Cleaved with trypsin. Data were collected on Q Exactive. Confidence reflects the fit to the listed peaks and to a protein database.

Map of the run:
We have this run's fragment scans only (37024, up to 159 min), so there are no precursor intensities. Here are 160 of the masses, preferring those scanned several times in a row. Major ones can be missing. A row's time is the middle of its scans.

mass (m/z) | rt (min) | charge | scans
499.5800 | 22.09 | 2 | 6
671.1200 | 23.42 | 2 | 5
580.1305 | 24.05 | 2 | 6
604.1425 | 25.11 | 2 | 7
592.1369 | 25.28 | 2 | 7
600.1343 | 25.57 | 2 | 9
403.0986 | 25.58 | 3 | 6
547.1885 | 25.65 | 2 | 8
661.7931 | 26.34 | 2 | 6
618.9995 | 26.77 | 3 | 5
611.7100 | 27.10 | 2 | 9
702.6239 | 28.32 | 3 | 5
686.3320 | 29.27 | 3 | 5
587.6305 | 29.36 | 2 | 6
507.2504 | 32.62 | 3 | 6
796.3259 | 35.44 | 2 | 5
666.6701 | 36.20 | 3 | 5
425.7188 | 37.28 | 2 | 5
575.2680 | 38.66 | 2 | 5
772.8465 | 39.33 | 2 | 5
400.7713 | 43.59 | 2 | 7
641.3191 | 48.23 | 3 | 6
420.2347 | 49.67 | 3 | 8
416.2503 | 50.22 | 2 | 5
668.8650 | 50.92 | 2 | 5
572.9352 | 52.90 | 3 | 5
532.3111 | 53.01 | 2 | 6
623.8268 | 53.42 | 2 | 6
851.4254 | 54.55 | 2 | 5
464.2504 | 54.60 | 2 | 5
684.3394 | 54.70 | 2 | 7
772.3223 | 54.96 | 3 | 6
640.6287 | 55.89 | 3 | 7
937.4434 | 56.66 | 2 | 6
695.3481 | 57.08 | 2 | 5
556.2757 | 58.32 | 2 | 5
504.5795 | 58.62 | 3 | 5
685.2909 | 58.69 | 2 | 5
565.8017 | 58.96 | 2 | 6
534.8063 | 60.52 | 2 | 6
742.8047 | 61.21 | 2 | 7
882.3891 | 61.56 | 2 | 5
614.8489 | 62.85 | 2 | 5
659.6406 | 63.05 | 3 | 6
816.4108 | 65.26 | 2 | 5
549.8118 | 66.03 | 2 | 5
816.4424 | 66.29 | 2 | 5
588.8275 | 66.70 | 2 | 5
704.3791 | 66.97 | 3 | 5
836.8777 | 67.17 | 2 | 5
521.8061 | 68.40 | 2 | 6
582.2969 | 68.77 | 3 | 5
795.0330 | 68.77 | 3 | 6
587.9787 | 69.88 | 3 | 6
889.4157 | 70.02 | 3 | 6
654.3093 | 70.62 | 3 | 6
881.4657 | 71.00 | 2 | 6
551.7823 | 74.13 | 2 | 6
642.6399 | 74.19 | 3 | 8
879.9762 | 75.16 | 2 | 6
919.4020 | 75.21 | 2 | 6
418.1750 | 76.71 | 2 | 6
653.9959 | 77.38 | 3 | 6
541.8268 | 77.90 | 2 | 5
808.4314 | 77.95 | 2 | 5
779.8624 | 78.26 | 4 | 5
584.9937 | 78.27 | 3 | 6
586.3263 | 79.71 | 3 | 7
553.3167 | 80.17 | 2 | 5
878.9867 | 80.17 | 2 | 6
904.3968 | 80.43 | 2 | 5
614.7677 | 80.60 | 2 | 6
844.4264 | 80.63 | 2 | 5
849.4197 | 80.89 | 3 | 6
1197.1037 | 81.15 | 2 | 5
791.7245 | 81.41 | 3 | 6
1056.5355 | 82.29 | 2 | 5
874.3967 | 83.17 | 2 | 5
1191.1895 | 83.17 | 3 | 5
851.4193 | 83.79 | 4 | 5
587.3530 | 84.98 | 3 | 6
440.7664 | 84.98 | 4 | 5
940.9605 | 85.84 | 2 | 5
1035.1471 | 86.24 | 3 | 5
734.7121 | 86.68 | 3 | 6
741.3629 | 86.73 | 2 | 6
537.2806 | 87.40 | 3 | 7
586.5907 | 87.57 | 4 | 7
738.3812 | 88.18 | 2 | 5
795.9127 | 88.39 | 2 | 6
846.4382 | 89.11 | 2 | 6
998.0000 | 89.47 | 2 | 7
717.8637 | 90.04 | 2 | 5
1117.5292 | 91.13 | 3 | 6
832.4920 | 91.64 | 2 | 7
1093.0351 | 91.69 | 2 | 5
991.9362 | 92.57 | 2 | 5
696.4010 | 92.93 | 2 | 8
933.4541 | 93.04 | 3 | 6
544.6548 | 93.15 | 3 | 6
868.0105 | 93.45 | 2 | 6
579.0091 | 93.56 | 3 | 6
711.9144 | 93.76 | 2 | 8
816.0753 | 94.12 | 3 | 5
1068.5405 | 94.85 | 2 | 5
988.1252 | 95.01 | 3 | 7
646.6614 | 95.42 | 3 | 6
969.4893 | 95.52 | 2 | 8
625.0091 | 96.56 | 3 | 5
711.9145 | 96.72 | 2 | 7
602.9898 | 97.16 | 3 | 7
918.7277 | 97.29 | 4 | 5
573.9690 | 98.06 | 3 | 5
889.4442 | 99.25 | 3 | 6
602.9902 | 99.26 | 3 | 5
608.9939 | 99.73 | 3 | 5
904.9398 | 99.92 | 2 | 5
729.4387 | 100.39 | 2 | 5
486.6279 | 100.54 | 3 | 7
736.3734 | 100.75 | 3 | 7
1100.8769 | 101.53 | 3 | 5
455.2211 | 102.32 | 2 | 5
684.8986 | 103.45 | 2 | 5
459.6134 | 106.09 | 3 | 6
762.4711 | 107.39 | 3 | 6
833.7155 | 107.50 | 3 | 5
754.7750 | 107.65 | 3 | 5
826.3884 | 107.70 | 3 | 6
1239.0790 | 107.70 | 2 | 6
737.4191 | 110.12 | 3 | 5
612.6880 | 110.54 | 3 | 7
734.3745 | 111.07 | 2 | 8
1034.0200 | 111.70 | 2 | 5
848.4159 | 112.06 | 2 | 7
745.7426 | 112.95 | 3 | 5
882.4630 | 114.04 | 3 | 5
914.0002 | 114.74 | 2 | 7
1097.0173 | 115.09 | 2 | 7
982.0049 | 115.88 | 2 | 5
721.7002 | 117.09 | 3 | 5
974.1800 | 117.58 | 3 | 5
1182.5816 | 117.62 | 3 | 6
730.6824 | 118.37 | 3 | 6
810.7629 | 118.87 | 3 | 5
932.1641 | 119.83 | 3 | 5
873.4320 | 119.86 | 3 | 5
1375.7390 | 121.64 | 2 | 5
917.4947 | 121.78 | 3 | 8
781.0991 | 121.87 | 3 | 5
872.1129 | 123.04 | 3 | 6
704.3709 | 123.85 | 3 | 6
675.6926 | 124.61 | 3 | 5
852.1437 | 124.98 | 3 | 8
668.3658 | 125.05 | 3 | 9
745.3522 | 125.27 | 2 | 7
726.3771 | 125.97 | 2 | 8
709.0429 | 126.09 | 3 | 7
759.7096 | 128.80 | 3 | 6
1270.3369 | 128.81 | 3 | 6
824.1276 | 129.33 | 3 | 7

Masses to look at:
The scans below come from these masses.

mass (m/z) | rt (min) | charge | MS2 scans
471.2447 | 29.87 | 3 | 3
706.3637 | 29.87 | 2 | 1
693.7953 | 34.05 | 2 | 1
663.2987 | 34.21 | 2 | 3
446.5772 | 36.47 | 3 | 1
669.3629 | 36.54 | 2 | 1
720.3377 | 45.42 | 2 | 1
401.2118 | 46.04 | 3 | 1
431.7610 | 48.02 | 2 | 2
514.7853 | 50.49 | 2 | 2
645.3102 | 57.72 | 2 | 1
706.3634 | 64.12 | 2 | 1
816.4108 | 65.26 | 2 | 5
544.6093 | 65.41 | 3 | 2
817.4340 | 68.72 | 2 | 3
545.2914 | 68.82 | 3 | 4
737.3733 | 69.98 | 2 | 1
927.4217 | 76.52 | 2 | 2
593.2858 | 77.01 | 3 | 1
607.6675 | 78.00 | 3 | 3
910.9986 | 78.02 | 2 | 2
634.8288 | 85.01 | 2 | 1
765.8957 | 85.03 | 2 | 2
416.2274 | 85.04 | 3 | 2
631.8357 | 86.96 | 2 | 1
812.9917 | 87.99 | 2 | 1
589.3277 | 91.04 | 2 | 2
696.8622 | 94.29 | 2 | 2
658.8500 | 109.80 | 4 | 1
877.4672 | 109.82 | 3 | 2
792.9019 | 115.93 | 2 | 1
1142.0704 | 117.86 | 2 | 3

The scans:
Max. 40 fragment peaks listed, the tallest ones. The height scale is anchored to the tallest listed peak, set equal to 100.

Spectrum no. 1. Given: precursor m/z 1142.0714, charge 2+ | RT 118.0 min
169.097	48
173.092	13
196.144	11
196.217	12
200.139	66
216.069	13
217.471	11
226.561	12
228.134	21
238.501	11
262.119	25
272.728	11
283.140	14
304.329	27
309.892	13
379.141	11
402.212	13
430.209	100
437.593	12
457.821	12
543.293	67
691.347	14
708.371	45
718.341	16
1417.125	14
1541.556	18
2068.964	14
Explained peaks: -
Assignment: not identified

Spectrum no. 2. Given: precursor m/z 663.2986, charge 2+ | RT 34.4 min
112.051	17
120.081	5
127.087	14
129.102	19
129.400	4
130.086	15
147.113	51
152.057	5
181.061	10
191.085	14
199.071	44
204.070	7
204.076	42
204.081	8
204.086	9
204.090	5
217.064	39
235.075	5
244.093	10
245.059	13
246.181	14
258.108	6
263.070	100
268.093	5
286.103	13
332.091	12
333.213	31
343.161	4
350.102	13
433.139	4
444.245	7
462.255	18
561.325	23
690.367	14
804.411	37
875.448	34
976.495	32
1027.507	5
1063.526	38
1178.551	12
Explained peaks:
y1-H2O 129.102
y1-NH3 130.086
y1 147.113
b2-CH4SO 199.071
a2 235.075
int(NE) 244.093
b2-H2O 245.059
y2 246.181
b2 263.070
b3-CH4SO 286.103
b3-H2O 332.091
y3 333.213
int(NEV) 343.161
b3 350.102
b4-H2O 433.139
y4-H2O 444.245
y4 462.255
y5 561.325
y6 690.367
y7 804.411
y8 875.448
y9 976.495
y10 1063.526
y11 1178.551
Assignment: M[+15.9949]DSTANEVESVK
Reliability: very high

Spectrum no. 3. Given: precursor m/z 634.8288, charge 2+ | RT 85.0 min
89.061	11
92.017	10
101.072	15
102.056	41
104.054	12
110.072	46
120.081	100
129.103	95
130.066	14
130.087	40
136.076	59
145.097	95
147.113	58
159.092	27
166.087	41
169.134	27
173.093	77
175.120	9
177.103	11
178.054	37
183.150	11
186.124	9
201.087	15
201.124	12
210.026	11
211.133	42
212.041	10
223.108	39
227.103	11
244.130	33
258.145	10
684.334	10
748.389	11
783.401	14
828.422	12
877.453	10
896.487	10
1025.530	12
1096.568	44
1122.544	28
Explained peaks:
imm. E 102.056
y1-H2O 129.103
y1-NH3 130.087
a2 145.097
y1 147.113
imm. W 159.092
b2 173.093
b3 244.130
y5 684.334
y6 783.401
y7 896.487
y8 1025.530
y9 1096.568
b10 1122.544
Assignment: TAAEIVSWLEK with a sodium ion in place of a proton (+21.982 Da) (unlocalised)
Reliability: high

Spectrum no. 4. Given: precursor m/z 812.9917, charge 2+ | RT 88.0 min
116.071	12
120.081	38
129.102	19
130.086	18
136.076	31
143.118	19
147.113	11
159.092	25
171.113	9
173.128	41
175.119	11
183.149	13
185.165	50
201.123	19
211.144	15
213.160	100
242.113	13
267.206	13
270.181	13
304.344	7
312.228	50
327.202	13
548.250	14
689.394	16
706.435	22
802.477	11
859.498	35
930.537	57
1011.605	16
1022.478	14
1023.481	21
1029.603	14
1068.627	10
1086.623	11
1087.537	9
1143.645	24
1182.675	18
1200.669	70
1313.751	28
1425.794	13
Explained peaks:
int(LG-CO) 143.118
int(LG) 171.113
int(LS-CO) 173.128
y1 175.119
a2 185.165
int(LS) 201.123
b2 213.160
int(VLG) 270.181
b3 312.228
int(VLGG) 327.202
y7 689.394
y8 802.477
y9 859.498
y10 930.537
y11 1029.603
y12 1086.623
y13 1143.645
y14 1200.669
y15 1313.751
Assignment: VLVLGGGVAGLSAIATAR
Reliability: very high

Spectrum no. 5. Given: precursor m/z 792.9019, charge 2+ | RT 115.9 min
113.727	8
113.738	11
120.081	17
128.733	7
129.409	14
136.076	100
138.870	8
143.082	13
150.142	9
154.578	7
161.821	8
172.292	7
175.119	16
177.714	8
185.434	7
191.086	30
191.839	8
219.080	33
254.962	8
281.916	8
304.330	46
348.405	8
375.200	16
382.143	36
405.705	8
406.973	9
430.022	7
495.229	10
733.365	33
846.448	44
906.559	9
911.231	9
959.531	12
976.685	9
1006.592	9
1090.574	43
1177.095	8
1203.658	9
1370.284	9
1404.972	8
Explained peaks:
imm. Y 136.076
y1 175.119
a2 191.086
b2 219.080
y3 375.200
b3 382.143
b4 495.229
y6 733.365
y7 846.448
y8 959.531
y9 1090.574
y10 1203.658
Assignment: SMYLMLLNMLAER
Reliability: very high

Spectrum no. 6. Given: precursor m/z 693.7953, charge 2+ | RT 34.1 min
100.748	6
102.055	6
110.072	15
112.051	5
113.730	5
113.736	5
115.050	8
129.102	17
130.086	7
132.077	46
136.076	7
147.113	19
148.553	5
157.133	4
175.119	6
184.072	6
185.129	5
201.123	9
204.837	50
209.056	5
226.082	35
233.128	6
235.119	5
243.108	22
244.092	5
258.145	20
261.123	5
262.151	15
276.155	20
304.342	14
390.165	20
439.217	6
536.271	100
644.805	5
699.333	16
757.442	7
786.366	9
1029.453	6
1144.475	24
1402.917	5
Explained peaks:
imm. E 102.055
y1-H2O 129.102
y1-NH3 130.086
imm. Y 136.076
y1 147.113
b2-NH3 226.082
int(YP-CO) 233.128
b2 243.108
int(QD) 244.092
y2-H2O 258.145
int(YP) 261.123
y2 276.155
int(PYE) 390.165
y3 439.217
y4 536.271
y5 699.333
y6 786.366
y8 1029.453
y9 1144.475
Assignment: NQDDQSYPYEK
Reliability: very high

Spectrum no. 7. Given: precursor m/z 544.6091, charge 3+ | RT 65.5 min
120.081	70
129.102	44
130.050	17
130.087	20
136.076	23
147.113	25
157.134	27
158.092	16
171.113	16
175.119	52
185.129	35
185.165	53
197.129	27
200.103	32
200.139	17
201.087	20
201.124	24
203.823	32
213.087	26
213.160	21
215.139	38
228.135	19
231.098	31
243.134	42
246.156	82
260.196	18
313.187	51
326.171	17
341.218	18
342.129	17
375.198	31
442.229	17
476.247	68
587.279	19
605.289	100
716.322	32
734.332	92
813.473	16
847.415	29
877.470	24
Explained peaks:
a2 157.134
y1-NH3 158.092
y1 175.119
b2 185.129
int(AQ) 200.103
int(EA) 201.087
int(ET-H2O) 213.087
int(LE-CO) 215.139
int(ET) 231.098
int(LE) 243.134
y2 246.156
b3 313.187
y3 375.198
int(AQLE) 442.229
y4 476.247
y5-H2O 587.279
y5 605.289
y6-H2O 716.322
y6 734.332
y7 847.415
Assignment: IAQLETELEETEAR
Reliability: very high

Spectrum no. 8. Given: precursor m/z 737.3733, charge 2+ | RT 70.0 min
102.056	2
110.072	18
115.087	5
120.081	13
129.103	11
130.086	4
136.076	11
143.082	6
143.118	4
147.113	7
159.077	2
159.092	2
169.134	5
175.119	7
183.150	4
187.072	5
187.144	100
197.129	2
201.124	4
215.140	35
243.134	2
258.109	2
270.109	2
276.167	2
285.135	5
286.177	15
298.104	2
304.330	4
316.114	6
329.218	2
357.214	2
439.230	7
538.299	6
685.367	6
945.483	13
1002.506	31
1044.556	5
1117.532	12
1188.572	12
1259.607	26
Explained peaks:
int(AA-CO) 115.087
imm. F 120.081
imm. Y 136.076
int(AA) 143.082
int(AD-CO) 159.077
y1 175.119
int(AD) 187.072
a2 187.144
b2-H2O 197.129
b2 215.140
int(AAD) 258.109
int(DGP) 270.109
y2 276.167
b3 286.177
a4 329.218
b4 357.214
y3 439.230
y4 538.299
y5 685.367
y7 945.483
y8 1002.506
y9 1117.532
y10 1188.572
y11 1259.607
Assignment: TIAADGPYFVYTR
Reliability: very high

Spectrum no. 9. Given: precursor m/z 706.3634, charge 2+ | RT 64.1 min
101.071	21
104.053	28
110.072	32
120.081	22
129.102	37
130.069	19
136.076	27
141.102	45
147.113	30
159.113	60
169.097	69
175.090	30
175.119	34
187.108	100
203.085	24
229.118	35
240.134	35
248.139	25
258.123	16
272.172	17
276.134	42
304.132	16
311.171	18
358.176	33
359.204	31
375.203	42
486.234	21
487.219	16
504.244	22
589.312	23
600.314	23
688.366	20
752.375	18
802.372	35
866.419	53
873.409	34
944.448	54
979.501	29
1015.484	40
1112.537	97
Explained peaks:
imm. Y 136.076
a2 159.113
b2-H2O 169.097
y1 175.119
b2 187.108
int(PAA) 240.134
int(PAAA) 311.171
y4 600.314
y6 802.372
y7 873.409
y8 944.448
y9 1015.484
y10 1112.537
Assignment: SVLPAAASDVYYR
Reliability: very high

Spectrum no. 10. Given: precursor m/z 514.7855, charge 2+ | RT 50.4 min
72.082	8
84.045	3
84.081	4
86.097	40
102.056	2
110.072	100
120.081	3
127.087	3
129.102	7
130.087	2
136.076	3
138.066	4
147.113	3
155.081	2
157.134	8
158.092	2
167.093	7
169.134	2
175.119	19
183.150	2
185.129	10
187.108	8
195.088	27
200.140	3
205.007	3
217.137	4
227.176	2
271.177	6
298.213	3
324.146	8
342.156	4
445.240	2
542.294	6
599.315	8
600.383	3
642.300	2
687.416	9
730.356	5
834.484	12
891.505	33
Explained peaks:
imm. V 72.082
imm. L/I 86.097
imm. H 110.072
imm. F 120.081
y1-NH3 158.092
a2 167.093
y1 175.119
int(SV) 187.108
b2 195.088
y2-NH3 271.177
b3-H2O 324.146
b3 342.156
y5 600.383
b6 642.300
y6 687.416
y7 834.484
y8 891.505
Assignment: HGFSVNVIR
Reliability: very high

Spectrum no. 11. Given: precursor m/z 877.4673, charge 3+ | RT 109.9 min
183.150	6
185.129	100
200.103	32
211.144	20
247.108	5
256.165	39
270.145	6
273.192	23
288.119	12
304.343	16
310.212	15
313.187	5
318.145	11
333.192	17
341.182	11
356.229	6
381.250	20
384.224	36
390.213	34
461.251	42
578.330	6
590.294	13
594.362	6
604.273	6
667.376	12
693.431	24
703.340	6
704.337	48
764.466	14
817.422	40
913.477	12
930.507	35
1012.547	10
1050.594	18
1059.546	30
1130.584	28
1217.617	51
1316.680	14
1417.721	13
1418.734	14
Explained peaks:
int(PI-CO) 183.150
b2 185.129
int(AQ) 200.103
int(PI) 211.144
b3 256.165
int(SAE) 288.119
int(PIV) 310.212
int(LAQ) 313.187
y2 333.192
a4 356.229
int(PIVA) 381.250
b4 384.224
y3 390.213
y4 461.251
y5 590.294
b6 594.362
b7 693.431
y6 704.337
b8 764.466
y7 817.422
y8-NH3 913.477
y8 930.507
b11 1050.594
y9 1059.546
y10 1130.584
y11 1217.617
y12 1316.680
y13 1417.721
y13 13C 1418.734
Assignment: ALAQPIVASQAYTVSAEILNEAGWK
Reliability: very high

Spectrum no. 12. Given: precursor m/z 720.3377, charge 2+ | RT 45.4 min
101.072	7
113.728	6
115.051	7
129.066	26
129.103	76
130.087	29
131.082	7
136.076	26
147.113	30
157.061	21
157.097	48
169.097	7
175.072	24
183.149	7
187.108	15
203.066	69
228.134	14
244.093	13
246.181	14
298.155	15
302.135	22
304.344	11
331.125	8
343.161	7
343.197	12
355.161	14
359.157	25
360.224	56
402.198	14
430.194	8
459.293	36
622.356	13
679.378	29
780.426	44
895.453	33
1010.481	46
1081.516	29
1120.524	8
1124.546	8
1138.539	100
Explained peaks:
int(GA-CO) 101.072
int(GA) 129.066
y1-H2O 129.103
y1-NH3 130.087
imm. Y 136.076
y1 147.113
int(VG) 157.097
a2 175.072
b2 203.066
int(VGA) 228.134
int(GAD) 244.093
y2 246.181
b3 302.135
int(DVGA) 343.161
y3-NH3 343.197
b4 359.157
y3 360.224
a5 402.198
b5 430.194
y4 459.293
y5 622.356
y6 679.378
y7 780.426
y8 895.453
y9 1010.481
y10 1081.516
y11-H2O 1120.524
y11 1138.539
Assignment: SDVGADDTGYVNVK
Reliability: very high

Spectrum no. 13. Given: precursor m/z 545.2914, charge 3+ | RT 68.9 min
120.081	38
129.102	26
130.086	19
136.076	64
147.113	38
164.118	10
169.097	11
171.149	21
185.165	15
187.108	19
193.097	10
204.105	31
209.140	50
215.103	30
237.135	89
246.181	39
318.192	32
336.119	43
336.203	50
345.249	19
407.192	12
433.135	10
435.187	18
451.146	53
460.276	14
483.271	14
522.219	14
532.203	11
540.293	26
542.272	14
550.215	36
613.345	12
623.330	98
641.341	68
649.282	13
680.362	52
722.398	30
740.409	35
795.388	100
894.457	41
Explained peaks:
imm. F 120.081
y1-H2O 129.102
y1-NH3 130.086
imm. Y 136.076
y1 147.113
int(SV-H2O) 169.097
int(SV) 187.108
a2 209.140
int(DV) 215.103
b2 237.135
y2 246.181
b3-H2O 318.192
int(GYD) 336.119
b3 336.203
y3 345.249
int(GYDV) 435.187
y4 460.276
b4 483.271
b5 540.293
y6 680.362
Assignment: HVVFGSVVEGYDVVK
Reliability: very high

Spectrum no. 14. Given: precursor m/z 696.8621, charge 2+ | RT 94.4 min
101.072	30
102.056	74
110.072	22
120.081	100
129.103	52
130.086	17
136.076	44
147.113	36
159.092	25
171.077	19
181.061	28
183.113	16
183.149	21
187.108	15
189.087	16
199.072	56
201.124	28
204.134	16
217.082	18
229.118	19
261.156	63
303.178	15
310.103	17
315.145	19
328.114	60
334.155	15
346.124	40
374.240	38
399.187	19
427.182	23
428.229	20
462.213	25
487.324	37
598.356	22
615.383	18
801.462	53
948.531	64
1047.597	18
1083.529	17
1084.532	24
Explained peaks:
imm. Q 101.072
a1 102.056
imm. F 120.081
y1-H2O 129.103
y1-NH3 130.086
y1 147.113
imm. W 159.092
y2-NH3 187.108
a2 189.087
b2-H2O 199.072
int(EV-CO) 201.124
y2 204.134
b2 217.082
int(EV) 229.118
y3 261.156
int(WQ) 315.145
b3-H2O 328.114
int(FW) 334.155
b3 346.124
y4 374.240
b4-H2O 427.182
int(WQL) 428.229
int(FWQ) 462.213
y5 487.324
y6-NH3 598.356
y6 615.383
y7 801.462
y8 948.531
y9 1047.597
Assignment: ESEVFWQLLGGK
Reliability: very high

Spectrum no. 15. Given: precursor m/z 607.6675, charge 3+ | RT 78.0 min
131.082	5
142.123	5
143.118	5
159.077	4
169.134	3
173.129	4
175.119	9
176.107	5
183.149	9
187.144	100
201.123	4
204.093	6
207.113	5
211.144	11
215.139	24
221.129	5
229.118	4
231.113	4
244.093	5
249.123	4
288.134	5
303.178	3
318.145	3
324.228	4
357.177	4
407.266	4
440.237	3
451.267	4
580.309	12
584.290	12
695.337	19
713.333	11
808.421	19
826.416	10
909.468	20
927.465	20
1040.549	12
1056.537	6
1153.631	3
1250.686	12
Explained peaks:
y1 175.119
int(PL-CO) 183.149
a2 187.144
int(LD-CO) 201.123
int(PL) 211.144
b2 215.139
int(LD) 229.118
int(DQ) 244.093
y2 303.178
int(PLL) 324.228
int(LDQ) 357.177
y3 440.237
y5 584.290
y6 713.333
y7 826.416
y8 927.465
y9 1040.549
y10 1153.631
y11 1250.686
Assignment: TILDQPLLTLEGSHQR
Reliability: very high

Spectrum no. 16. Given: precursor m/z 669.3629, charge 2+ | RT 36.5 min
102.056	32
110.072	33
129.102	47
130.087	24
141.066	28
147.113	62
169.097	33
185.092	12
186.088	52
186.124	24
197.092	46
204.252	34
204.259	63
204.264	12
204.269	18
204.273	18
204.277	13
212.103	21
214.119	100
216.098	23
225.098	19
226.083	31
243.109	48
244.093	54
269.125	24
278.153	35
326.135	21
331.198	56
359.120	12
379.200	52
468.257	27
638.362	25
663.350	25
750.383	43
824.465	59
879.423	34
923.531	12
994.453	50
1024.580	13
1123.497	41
Explained peaks:
imm. H 110.072
y1-H2O 129.102
y1-NH3 130.087
y1 147.113
b2 186.088
b3-H2O 225.098
b3-NH3 226.083
b3 243.109
y3 331.198
y4 468.257
y6 638.362
y8 824.465
y9 923.531
y10 1024.580
Assignment: ANGATVSVGIHPSK
Reliability: very high
Likely co-fragmented peptide: VNEDESGNITMK, 2+, precursor 668.81. Ions: b2 214.119, y2 278.153, y3 379.200, y6 663.350, y7 750.383, y8 879.423, y9 994.453, y10 1123.497

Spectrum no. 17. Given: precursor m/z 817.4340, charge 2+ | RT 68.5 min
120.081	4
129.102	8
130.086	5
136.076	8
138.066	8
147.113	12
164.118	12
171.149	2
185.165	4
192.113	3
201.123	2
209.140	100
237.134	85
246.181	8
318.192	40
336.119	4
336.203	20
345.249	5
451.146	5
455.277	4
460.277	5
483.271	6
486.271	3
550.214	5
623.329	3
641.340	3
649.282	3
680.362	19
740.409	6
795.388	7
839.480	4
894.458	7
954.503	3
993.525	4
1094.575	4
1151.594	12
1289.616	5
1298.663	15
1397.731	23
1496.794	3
Same neutral mass as scan 13, at another charge and at about the same time. Shared peaks include that scan's b2, b3, b4, y1, y2, y3, y4 and y6.
Explained peaks:
imm. F 120.081
y1-H2O 129.102
y1-NH3 130.086
imm. Y 136.076
y1 147.113
a2 209.140
b2 237.134
y2 246.181
b3-H2O 318.192
int(GYD) 336.119
b3 336.203
y3 345.249
a4 455.277
y4 460.277
b4 483.271
y6 680.362
b9 954.503
y10 1094.575
y11 1151.594
b12 1289.616
y12 1298.663
y13 1397.731
y14 1496.794
Assignment: HVVFGSVVEGYDVVK
Reliability: very high

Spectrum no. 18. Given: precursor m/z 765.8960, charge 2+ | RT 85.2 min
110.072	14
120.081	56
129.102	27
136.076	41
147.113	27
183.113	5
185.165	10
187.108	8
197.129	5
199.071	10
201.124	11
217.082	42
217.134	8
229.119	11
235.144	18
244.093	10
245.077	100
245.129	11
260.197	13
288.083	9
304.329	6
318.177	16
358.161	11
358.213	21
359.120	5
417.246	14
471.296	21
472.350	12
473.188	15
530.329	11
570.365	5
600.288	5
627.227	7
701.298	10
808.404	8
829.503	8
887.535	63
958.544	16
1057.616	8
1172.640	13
Explained peaks:
imm. F 120.081
y1-H2O 129.102
y1 147.113
b3 288.083
y3 318.177
int(IPF) 358.213
int(DEN) 359.120
y4 417.246
int(IPFL) 471.296
y5 530.329
int(PFLLV) 570.365
b6-NH3 627.227
y8 887.535
Assignment: GDDENIPFLLVGNK
Reliability: high

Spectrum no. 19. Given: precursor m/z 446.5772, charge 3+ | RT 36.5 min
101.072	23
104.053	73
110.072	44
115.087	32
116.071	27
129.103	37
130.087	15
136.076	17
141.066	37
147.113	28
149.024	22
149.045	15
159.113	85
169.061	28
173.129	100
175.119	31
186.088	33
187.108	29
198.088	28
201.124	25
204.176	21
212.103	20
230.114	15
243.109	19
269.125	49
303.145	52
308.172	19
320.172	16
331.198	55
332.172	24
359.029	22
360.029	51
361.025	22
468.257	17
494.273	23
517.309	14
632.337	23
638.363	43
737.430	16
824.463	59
The same neutral mass as scan 16, in a different charge state and at about the same time. Recurring here: scan 16's b2, b3, y1, y3, y4, y6 and y8.
Explained peaks:
imm. H 110.072
y1-H2O 129.103
y1-NH3 130.087
y1 147.113
b2-NH3 169.061
b2 186.088
int(GAT-H2O) 212.103
int(GAT) 230.114
b3 243.109
int(GIH) 308.172
y3 331.198
y4 468.257
y6 638.363
y7 737.430
y8 824.463
Assignment: ANGATVSVGIHPSK
Reliability: very high

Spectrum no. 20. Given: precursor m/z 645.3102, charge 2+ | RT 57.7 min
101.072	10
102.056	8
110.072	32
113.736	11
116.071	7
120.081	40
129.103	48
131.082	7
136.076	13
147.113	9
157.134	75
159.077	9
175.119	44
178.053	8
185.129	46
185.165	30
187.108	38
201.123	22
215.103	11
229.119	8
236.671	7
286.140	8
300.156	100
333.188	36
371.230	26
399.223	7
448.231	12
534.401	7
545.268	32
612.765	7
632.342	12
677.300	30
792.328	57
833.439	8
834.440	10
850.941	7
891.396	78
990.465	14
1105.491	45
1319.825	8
Explained peaks:
a2 157.134
y1 175.119
b2 185.129
int(DV-CO) 187.108
int(DV) 215.103
int(ADV) 286.140
b3 300.156
a4 371.230
b4 399.223
y3 448.231
y5 677.300
y6 792.328
y7 891.396
y8 990.465
y9 1105.491
Assignment: LADVVDNDSWR
Reliability: very high

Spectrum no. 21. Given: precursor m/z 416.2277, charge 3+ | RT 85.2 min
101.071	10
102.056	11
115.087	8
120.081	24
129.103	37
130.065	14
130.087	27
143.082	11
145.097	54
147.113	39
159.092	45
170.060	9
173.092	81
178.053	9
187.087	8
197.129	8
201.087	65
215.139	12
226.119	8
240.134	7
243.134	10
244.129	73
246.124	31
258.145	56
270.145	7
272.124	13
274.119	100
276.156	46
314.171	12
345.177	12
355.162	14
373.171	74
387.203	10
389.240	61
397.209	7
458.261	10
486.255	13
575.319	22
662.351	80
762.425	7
Against scan 3, this peptide measures about 21.98 Da lighter. Shared peaks include that scan's b2, b3 and y1. Moved by the same mass: that scan's y5 to 662.351.
Explained peaks:
imm. E 102.056
int(AA-CO) 115.087
y1-H2O 129.103
y1-NH3 130.087
int(AA) 143.082
a2 145.097
y1 147.113
imm. W 159.092
b2 173.092
int(AE) 201.087
int(EI-CO) 215.139
b3-H2O 226.119
int(EI) 243.134
b3 244.129
int(SW-CO) 246.124
y2-H2O 258.145
int(AAE) 272.124
int(SW) 274.119
y2 276.156
int(AEI) 314.171
a4 345.177
b4-H2O 355.162
b4 373.171
int(SWL) 387.203
y3 389.240
a5 458.261
b5 486.255
y4 575.319
y5 662.351
Assignment: TAAEIVSWLEK
Reliability: very high

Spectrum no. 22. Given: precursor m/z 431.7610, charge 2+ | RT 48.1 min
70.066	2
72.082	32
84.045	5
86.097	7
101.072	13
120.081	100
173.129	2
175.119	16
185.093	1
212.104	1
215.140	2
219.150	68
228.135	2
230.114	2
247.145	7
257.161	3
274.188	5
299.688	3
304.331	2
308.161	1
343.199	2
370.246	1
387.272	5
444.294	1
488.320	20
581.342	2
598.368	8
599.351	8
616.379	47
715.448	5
Explained peaks:
imm. V 72.082
imm. Q-NH3 84.045
imm. L/I 86.097
imm. Q 101.072
imm. F 120.081
y1 175.119
int(QT-H2O) 212.104
int(TL) 215.140
a2 219.150
int(VQ) 228.135
int(QT) 230.114
b2 247.145
y2-NH3 257.161
y2 274.188
y5-H2O²⁺ 299.688
int(QTL) 343.199
y3-NH3 370.246
y3 387.272
y4 488.320
y5-H2O 598.368
y5-NH3 599.351
y5 616.379
y6 715.448
Assignment: FVQTLVR
Reliability: very high

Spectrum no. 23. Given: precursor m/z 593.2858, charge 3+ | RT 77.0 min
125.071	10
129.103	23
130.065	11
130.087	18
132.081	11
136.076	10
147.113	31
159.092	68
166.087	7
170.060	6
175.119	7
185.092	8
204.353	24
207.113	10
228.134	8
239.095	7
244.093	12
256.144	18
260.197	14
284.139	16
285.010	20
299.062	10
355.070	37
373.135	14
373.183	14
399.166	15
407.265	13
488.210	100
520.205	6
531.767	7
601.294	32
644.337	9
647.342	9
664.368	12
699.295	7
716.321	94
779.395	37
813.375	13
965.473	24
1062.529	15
Explained peaks:
y1-H2O 129.103
y1-NH3 130.087
y1 147.113
imm. W 159.092
int(DQ) 244.093
int(PW-CO) 256.144
y2 260.197
int(PW) 284.139
int(DQE) 373.135
b3 373.183
int(DPW) 399.166
y3 407.265
b4 488.210
int(DQEF) 520.205
y8²⁺ 531.767
b5 601.294
y5-NH3 647.342
y5 664.368
b6-NH3 699.295
b6 716.321
y6 779.395
b7 813.375
y7 965.473
y8 1062.529
Assignment: RTDDIDPWDQEFLK
Reliability: very high

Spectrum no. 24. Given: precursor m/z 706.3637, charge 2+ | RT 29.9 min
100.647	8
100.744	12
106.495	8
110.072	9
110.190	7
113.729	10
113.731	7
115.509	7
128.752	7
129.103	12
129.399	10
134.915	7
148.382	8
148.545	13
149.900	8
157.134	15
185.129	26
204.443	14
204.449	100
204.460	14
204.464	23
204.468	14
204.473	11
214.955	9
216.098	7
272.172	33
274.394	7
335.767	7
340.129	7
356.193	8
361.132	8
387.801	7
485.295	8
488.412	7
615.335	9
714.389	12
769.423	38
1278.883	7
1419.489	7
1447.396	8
Explained peaks:
imm. H 110.072
a2 157.134
b2 185.129
y2 272.172
y4 485.295
y5-NH3 615.335
y6 769.423
Assignment: LASQAGDHFGRPR
Reliability: high

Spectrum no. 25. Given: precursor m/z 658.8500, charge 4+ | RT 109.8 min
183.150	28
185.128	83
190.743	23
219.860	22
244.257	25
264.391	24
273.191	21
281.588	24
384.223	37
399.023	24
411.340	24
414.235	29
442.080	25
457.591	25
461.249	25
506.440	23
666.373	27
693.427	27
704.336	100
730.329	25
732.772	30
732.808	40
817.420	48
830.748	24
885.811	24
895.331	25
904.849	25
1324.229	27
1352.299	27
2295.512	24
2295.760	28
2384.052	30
Explained peaks:
b2 185.128
b4 384.223
y4 461.249
b7 693.427
y6 704.336
y7 817.420
Assignment: ALAQPIVASQ[+0.9840]AYTVSAEILNEAGWK with an M+1 precursor
Reliability: low
Not ruled out: ALAQPIVASQAYTVSAEILNEAGWK with an M+2 precursor, very low
Deamidation and a 13C precursor both add about 1 Da.

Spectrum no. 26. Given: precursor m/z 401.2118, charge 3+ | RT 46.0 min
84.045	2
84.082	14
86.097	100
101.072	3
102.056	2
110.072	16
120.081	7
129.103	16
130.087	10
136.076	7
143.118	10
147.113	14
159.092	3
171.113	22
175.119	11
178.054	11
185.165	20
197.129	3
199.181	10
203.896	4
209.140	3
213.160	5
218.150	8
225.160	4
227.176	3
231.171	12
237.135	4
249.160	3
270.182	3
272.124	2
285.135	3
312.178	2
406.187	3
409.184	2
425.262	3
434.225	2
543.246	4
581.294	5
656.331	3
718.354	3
Explained peaks:
imm. E-H2O 84.045
imm. K-NH3 84.082
imm. L/I 86.097
imm. E 102.056
imm. H 110.072
imm. F 120.081
y1-H2O 129.103
y1-NH3 130.087
y1 147.113
a2 185.165
int(VH-CO) 209.140
b2 213.160
y2 218.150
int(VH) 237.135
b3 270.182
int(VGD) 272.124
int(HF) 285.135
int(GDVH) 409.184
y4 434.225
y5 581.294
y6 718.354
Assignment: LVGDVHFSEAK
Reliability: very high

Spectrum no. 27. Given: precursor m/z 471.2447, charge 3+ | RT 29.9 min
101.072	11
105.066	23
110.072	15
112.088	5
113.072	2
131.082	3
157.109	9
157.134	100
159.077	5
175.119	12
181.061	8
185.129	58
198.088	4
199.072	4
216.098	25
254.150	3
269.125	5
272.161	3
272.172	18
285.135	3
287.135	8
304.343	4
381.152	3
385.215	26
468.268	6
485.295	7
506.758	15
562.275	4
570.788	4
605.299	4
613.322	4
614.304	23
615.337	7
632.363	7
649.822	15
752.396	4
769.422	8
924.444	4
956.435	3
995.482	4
The same neutral mass as scan 24, at another charge and at about the same time. The peaks in common include that scan's b2, y2, y4 and y6.
Explained peaks:
imm. Q 101.072
imm. H 110.072
imm. R-NH3 112.088
int(AS-CO) 131.082
y1-H2O 157.109
a2 157.134
int(AS) 159.077
y1 175.119
b2 185.129
int(SQ-H2O) 198.088
int(SQ) 216.098
b3-H2O 254.150
int(ASQ-H2O) 269.125
b3 272.161
y2 272.172
int(HF) 285.135
int(ASQ) 287.135
int(AGDH) 381.152
y6²⁺ 385.215
y4-NH3 468.268
y4 485.295
y9²⁺ 506.758
b11-NH3²⁺ 562.275
b11²⁺ 570.788
y11-H2O²⁺ 605.299
y11²⁺ 614.304
y5-NH3 615.337
y5 632.363
y12²⁺ 649.822
y6-NH3 752.396
y6 769.422
y8-NH3 924.444
y9-NH3 995.482
Assignment: LASQAGDHFGRPR
Reliability: very high

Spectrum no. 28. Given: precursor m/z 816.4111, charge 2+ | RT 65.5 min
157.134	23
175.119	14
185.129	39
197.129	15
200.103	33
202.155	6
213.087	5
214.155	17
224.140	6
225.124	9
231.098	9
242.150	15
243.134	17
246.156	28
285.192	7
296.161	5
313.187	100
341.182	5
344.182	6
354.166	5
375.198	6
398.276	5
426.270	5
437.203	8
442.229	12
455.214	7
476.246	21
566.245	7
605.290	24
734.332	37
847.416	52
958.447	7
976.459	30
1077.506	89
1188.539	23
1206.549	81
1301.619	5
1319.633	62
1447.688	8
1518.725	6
The same neutral mass as scan 7, at another charge and at about the same time. Shared peaks include that scan's b3, y1, y2, y3, y4, y5, y6 and y7.
Explained peaks:
a2 157.134
y1 175.119
b2 185.129
int(AQ) 200.103
int(ET-H2O) 213.087
int(QL-CO) 214.155
int(LE-H2O) 225.124
int(ET) 231.098
int(QL) 242.150
int(LE) 243.134
y2 246.156
a3 285.192
b3-NH3 296.161
b3 313.187
int(LET) 344.182
y3 375.198
a4 398.276
b4 426.270
int(AQLE) 442.229
y4 476.246
y5 605.290
y6 734.332
y7 847.416
y8-H2O 958.447
y8 976.459
y9 1077.506
y10-H2O 1188.539
y10 1206.549
y11-H2O 1301.619
y11 1319.633
y12 1447.688
y13 1518.725
Assignment: IAQLETELEETEAR
Reliability: very high

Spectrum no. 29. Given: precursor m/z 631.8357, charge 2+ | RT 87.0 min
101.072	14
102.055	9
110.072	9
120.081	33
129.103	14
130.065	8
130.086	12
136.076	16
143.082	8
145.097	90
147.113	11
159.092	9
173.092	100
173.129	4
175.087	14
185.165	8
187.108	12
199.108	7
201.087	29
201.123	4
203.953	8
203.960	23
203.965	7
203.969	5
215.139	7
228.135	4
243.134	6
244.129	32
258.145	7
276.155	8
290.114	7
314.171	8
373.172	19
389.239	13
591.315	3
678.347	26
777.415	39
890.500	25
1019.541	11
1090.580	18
Compared with scan 21, this peptide measures about 16.00 Da heavier. Recurring here: scan 21's b2, b3, b4, y1, y2 and y3. Shifted by that mass: scan 21's y4 to 591.315, y5 to 678.347.
Explained peaks:
imm. E 102.055
y1-H2O 129.103
y1-NH3 130.086
int(AA) 143.082
a2 145.097
y1 147.113
imm. W 159.092
b2 173.092
int(VS) 187.108
int(AE) 201.087
int(EI-CO) 215.139
int(EI) 243.134
b3 244.129
y2-H2O 258.145
y2 276.155
int(SW[+15.9949]) 290.114
int(AEI) 314.171
b4 373.172
y3 389.239
y4 591.315
y5 678.347
y6 777.415
y7 890.500
y8 1019.541
y9 1090.580
Assignment: TAAEIVSW[+15.9949]LEK
Reliability: high

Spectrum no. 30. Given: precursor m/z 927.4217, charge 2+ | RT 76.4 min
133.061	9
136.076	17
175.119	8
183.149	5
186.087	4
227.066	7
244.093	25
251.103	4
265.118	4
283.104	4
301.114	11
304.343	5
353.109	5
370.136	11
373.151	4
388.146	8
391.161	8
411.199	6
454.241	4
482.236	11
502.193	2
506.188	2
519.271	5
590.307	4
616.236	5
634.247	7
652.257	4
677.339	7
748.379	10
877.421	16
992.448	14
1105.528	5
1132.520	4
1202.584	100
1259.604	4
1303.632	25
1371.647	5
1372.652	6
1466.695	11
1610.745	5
Explained peaks:
imm. Y 136.076
y1 175.119
int(QG) 186.087
b2-NH3 227.066
b2 244.093
int(SY) 251.103
int(YT) 265.118
b3-H2O 283.104
b3 301.114
b4-H2O 370.136
b4 388.146
y4 519.271
y5 590.307
b6-H2O 634.247
b6 652.257
y6 677.339
y7 748.379
y8 877.421
y9 992.448
y10 1105.528
y11 1202.584
y12 1303.632
y13 1466.695
y15 1610.745
Assignment: DQGSYTPLDEASACLQR
Reliability: very high

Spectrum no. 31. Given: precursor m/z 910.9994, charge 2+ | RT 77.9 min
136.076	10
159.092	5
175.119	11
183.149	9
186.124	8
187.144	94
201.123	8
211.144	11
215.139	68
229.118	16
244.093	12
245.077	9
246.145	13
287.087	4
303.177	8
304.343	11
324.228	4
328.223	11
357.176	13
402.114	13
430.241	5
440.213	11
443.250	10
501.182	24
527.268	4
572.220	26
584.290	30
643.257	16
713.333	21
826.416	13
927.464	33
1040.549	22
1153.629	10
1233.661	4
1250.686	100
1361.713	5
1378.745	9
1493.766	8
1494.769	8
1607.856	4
The same neutral mass as scan 15, at another charge and at about the same time. Recurring here: that scan's y2, y5, y6, y7, y8, y9, y10 and y11.
Explained peaks:
y1 175.119
int(PL-CO) 183.149
a2 187.144
int(LD-CO) 201.123
int(PL) 211.144
b2 215.139
int(LD) 229.118
int(DQ) 244.093
y2 303.177
int(PLL) 324.228
b3 328.223
int(LDQ) 357.176
b4 443.250
y4 527.268
y5 584.290
y6 713.333
y7 826.416
y8 927.464
y9 1040.549
y10 1153.629
y11-NH3 1233.661
y11 1250.686
y12-NH3 1361.713
y12 1378.745
y13 1493.766
y13 13C 1494.769
Assignment: TILDQPLLTLEGSHQR
Reliability: very high

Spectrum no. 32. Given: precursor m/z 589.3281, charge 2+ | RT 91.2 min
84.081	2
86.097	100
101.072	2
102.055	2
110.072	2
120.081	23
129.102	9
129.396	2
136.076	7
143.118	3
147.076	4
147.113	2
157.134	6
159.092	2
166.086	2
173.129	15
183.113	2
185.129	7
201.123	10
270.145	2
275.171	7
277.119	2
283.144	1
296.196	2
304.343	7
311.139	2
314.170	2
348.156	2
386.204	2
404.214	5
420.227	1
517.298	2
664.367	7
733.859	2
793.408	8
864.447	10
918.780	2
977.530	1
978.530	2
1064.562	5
Explained peaks:
imm. K-NH3 84.081
imm. L/I 86.097
imm. E 102.055
imm. F 120.081
y1-H2O 129.102
y1 147.113
int(LA-CO) 157.134
a2 173.129
b2-H2O 183.113
int(LA) 185.129
b2 201.123
y3 275.171
int(EF) 277.119
b3-H2O 296.196
int(LAE) 314.170
int(AEF) 348.156
y4-H2O 386.204
y4 404.214
y5 517.298
y6 664.367
y7 793.408
y8 864.447
y9 977.530
y10 1064.562
Assignment: LSLAEFIEGAK
Reliability: very high

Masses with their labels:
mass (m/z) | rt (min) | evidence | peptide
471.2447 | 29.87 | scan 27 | LASQAGDHFGRPR
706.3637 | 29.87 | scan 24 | LASQAGDHFGRPR
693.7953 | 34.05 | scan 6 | NQDDQSYPYEK
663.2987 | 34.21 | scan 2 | M[+15.9949]DSTANEVESVK
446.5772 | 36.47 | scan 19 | ANGATVSVGIHPSK
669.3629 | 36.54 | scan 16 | ANGATVSVGIHPSK
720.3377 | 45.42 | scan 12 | SDVGADDTGYVNVK
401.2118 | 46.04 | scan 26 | LVGDVHFSEAK
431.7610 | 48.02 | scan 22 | FVQTLVR
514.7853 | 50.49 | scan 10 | HGFSVNVIR
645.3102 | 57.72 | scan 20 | LADVVDNDSWR
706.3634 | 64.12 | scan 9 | SVLPAAASDVYYR
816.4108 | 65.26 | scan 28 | IAQLETELEETEAR
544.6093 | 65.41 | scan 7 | IAQLETELEETEAR
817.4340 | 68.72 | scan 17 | HVVFGSVVEGYDVVK
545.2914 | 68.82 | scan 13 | HVVFGSVVEGYDVVK
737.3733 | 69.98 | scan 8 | TIAADGPYFVYTR
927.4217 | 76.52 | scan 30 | DQGSYTPLDEASACLQR
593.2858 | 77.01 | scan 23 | RTDDIDPWDQEFLK
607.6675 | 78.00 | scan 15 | TILDQPLLTLEGSHQR
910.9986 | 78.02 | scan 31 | TILDQPLLTLEGSHQR
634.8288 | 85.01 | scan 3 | TAAEIVSWLEK with a sodium ion in place of a proton (+21.982 Da) (unlocalised)
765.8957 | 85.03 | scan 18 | GDDENIPFLLVGNK
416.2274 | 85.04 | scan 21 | TAAEIVSWLEK
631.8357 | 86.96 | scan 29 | TAAEIVSW[+15.9949]LEK
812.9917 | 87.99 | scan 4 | VLVLGGGVAGLSAIATAR
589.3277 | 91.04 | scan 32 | LSLAEFIEGAK
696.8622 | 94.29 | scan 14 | ESEVFWQLLGGK
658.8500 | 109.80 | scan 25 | ALAQPIVASQ[+0.9840]AYTVSAEILNEAGWK with an M+1 precursor (uncertain)
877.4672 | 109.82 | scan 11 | ALAQPIVASQAYTVSAEILNEAGWK
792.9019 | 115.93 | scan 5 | SMYLMLLNMLAER
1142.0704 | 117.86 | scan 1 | not assigned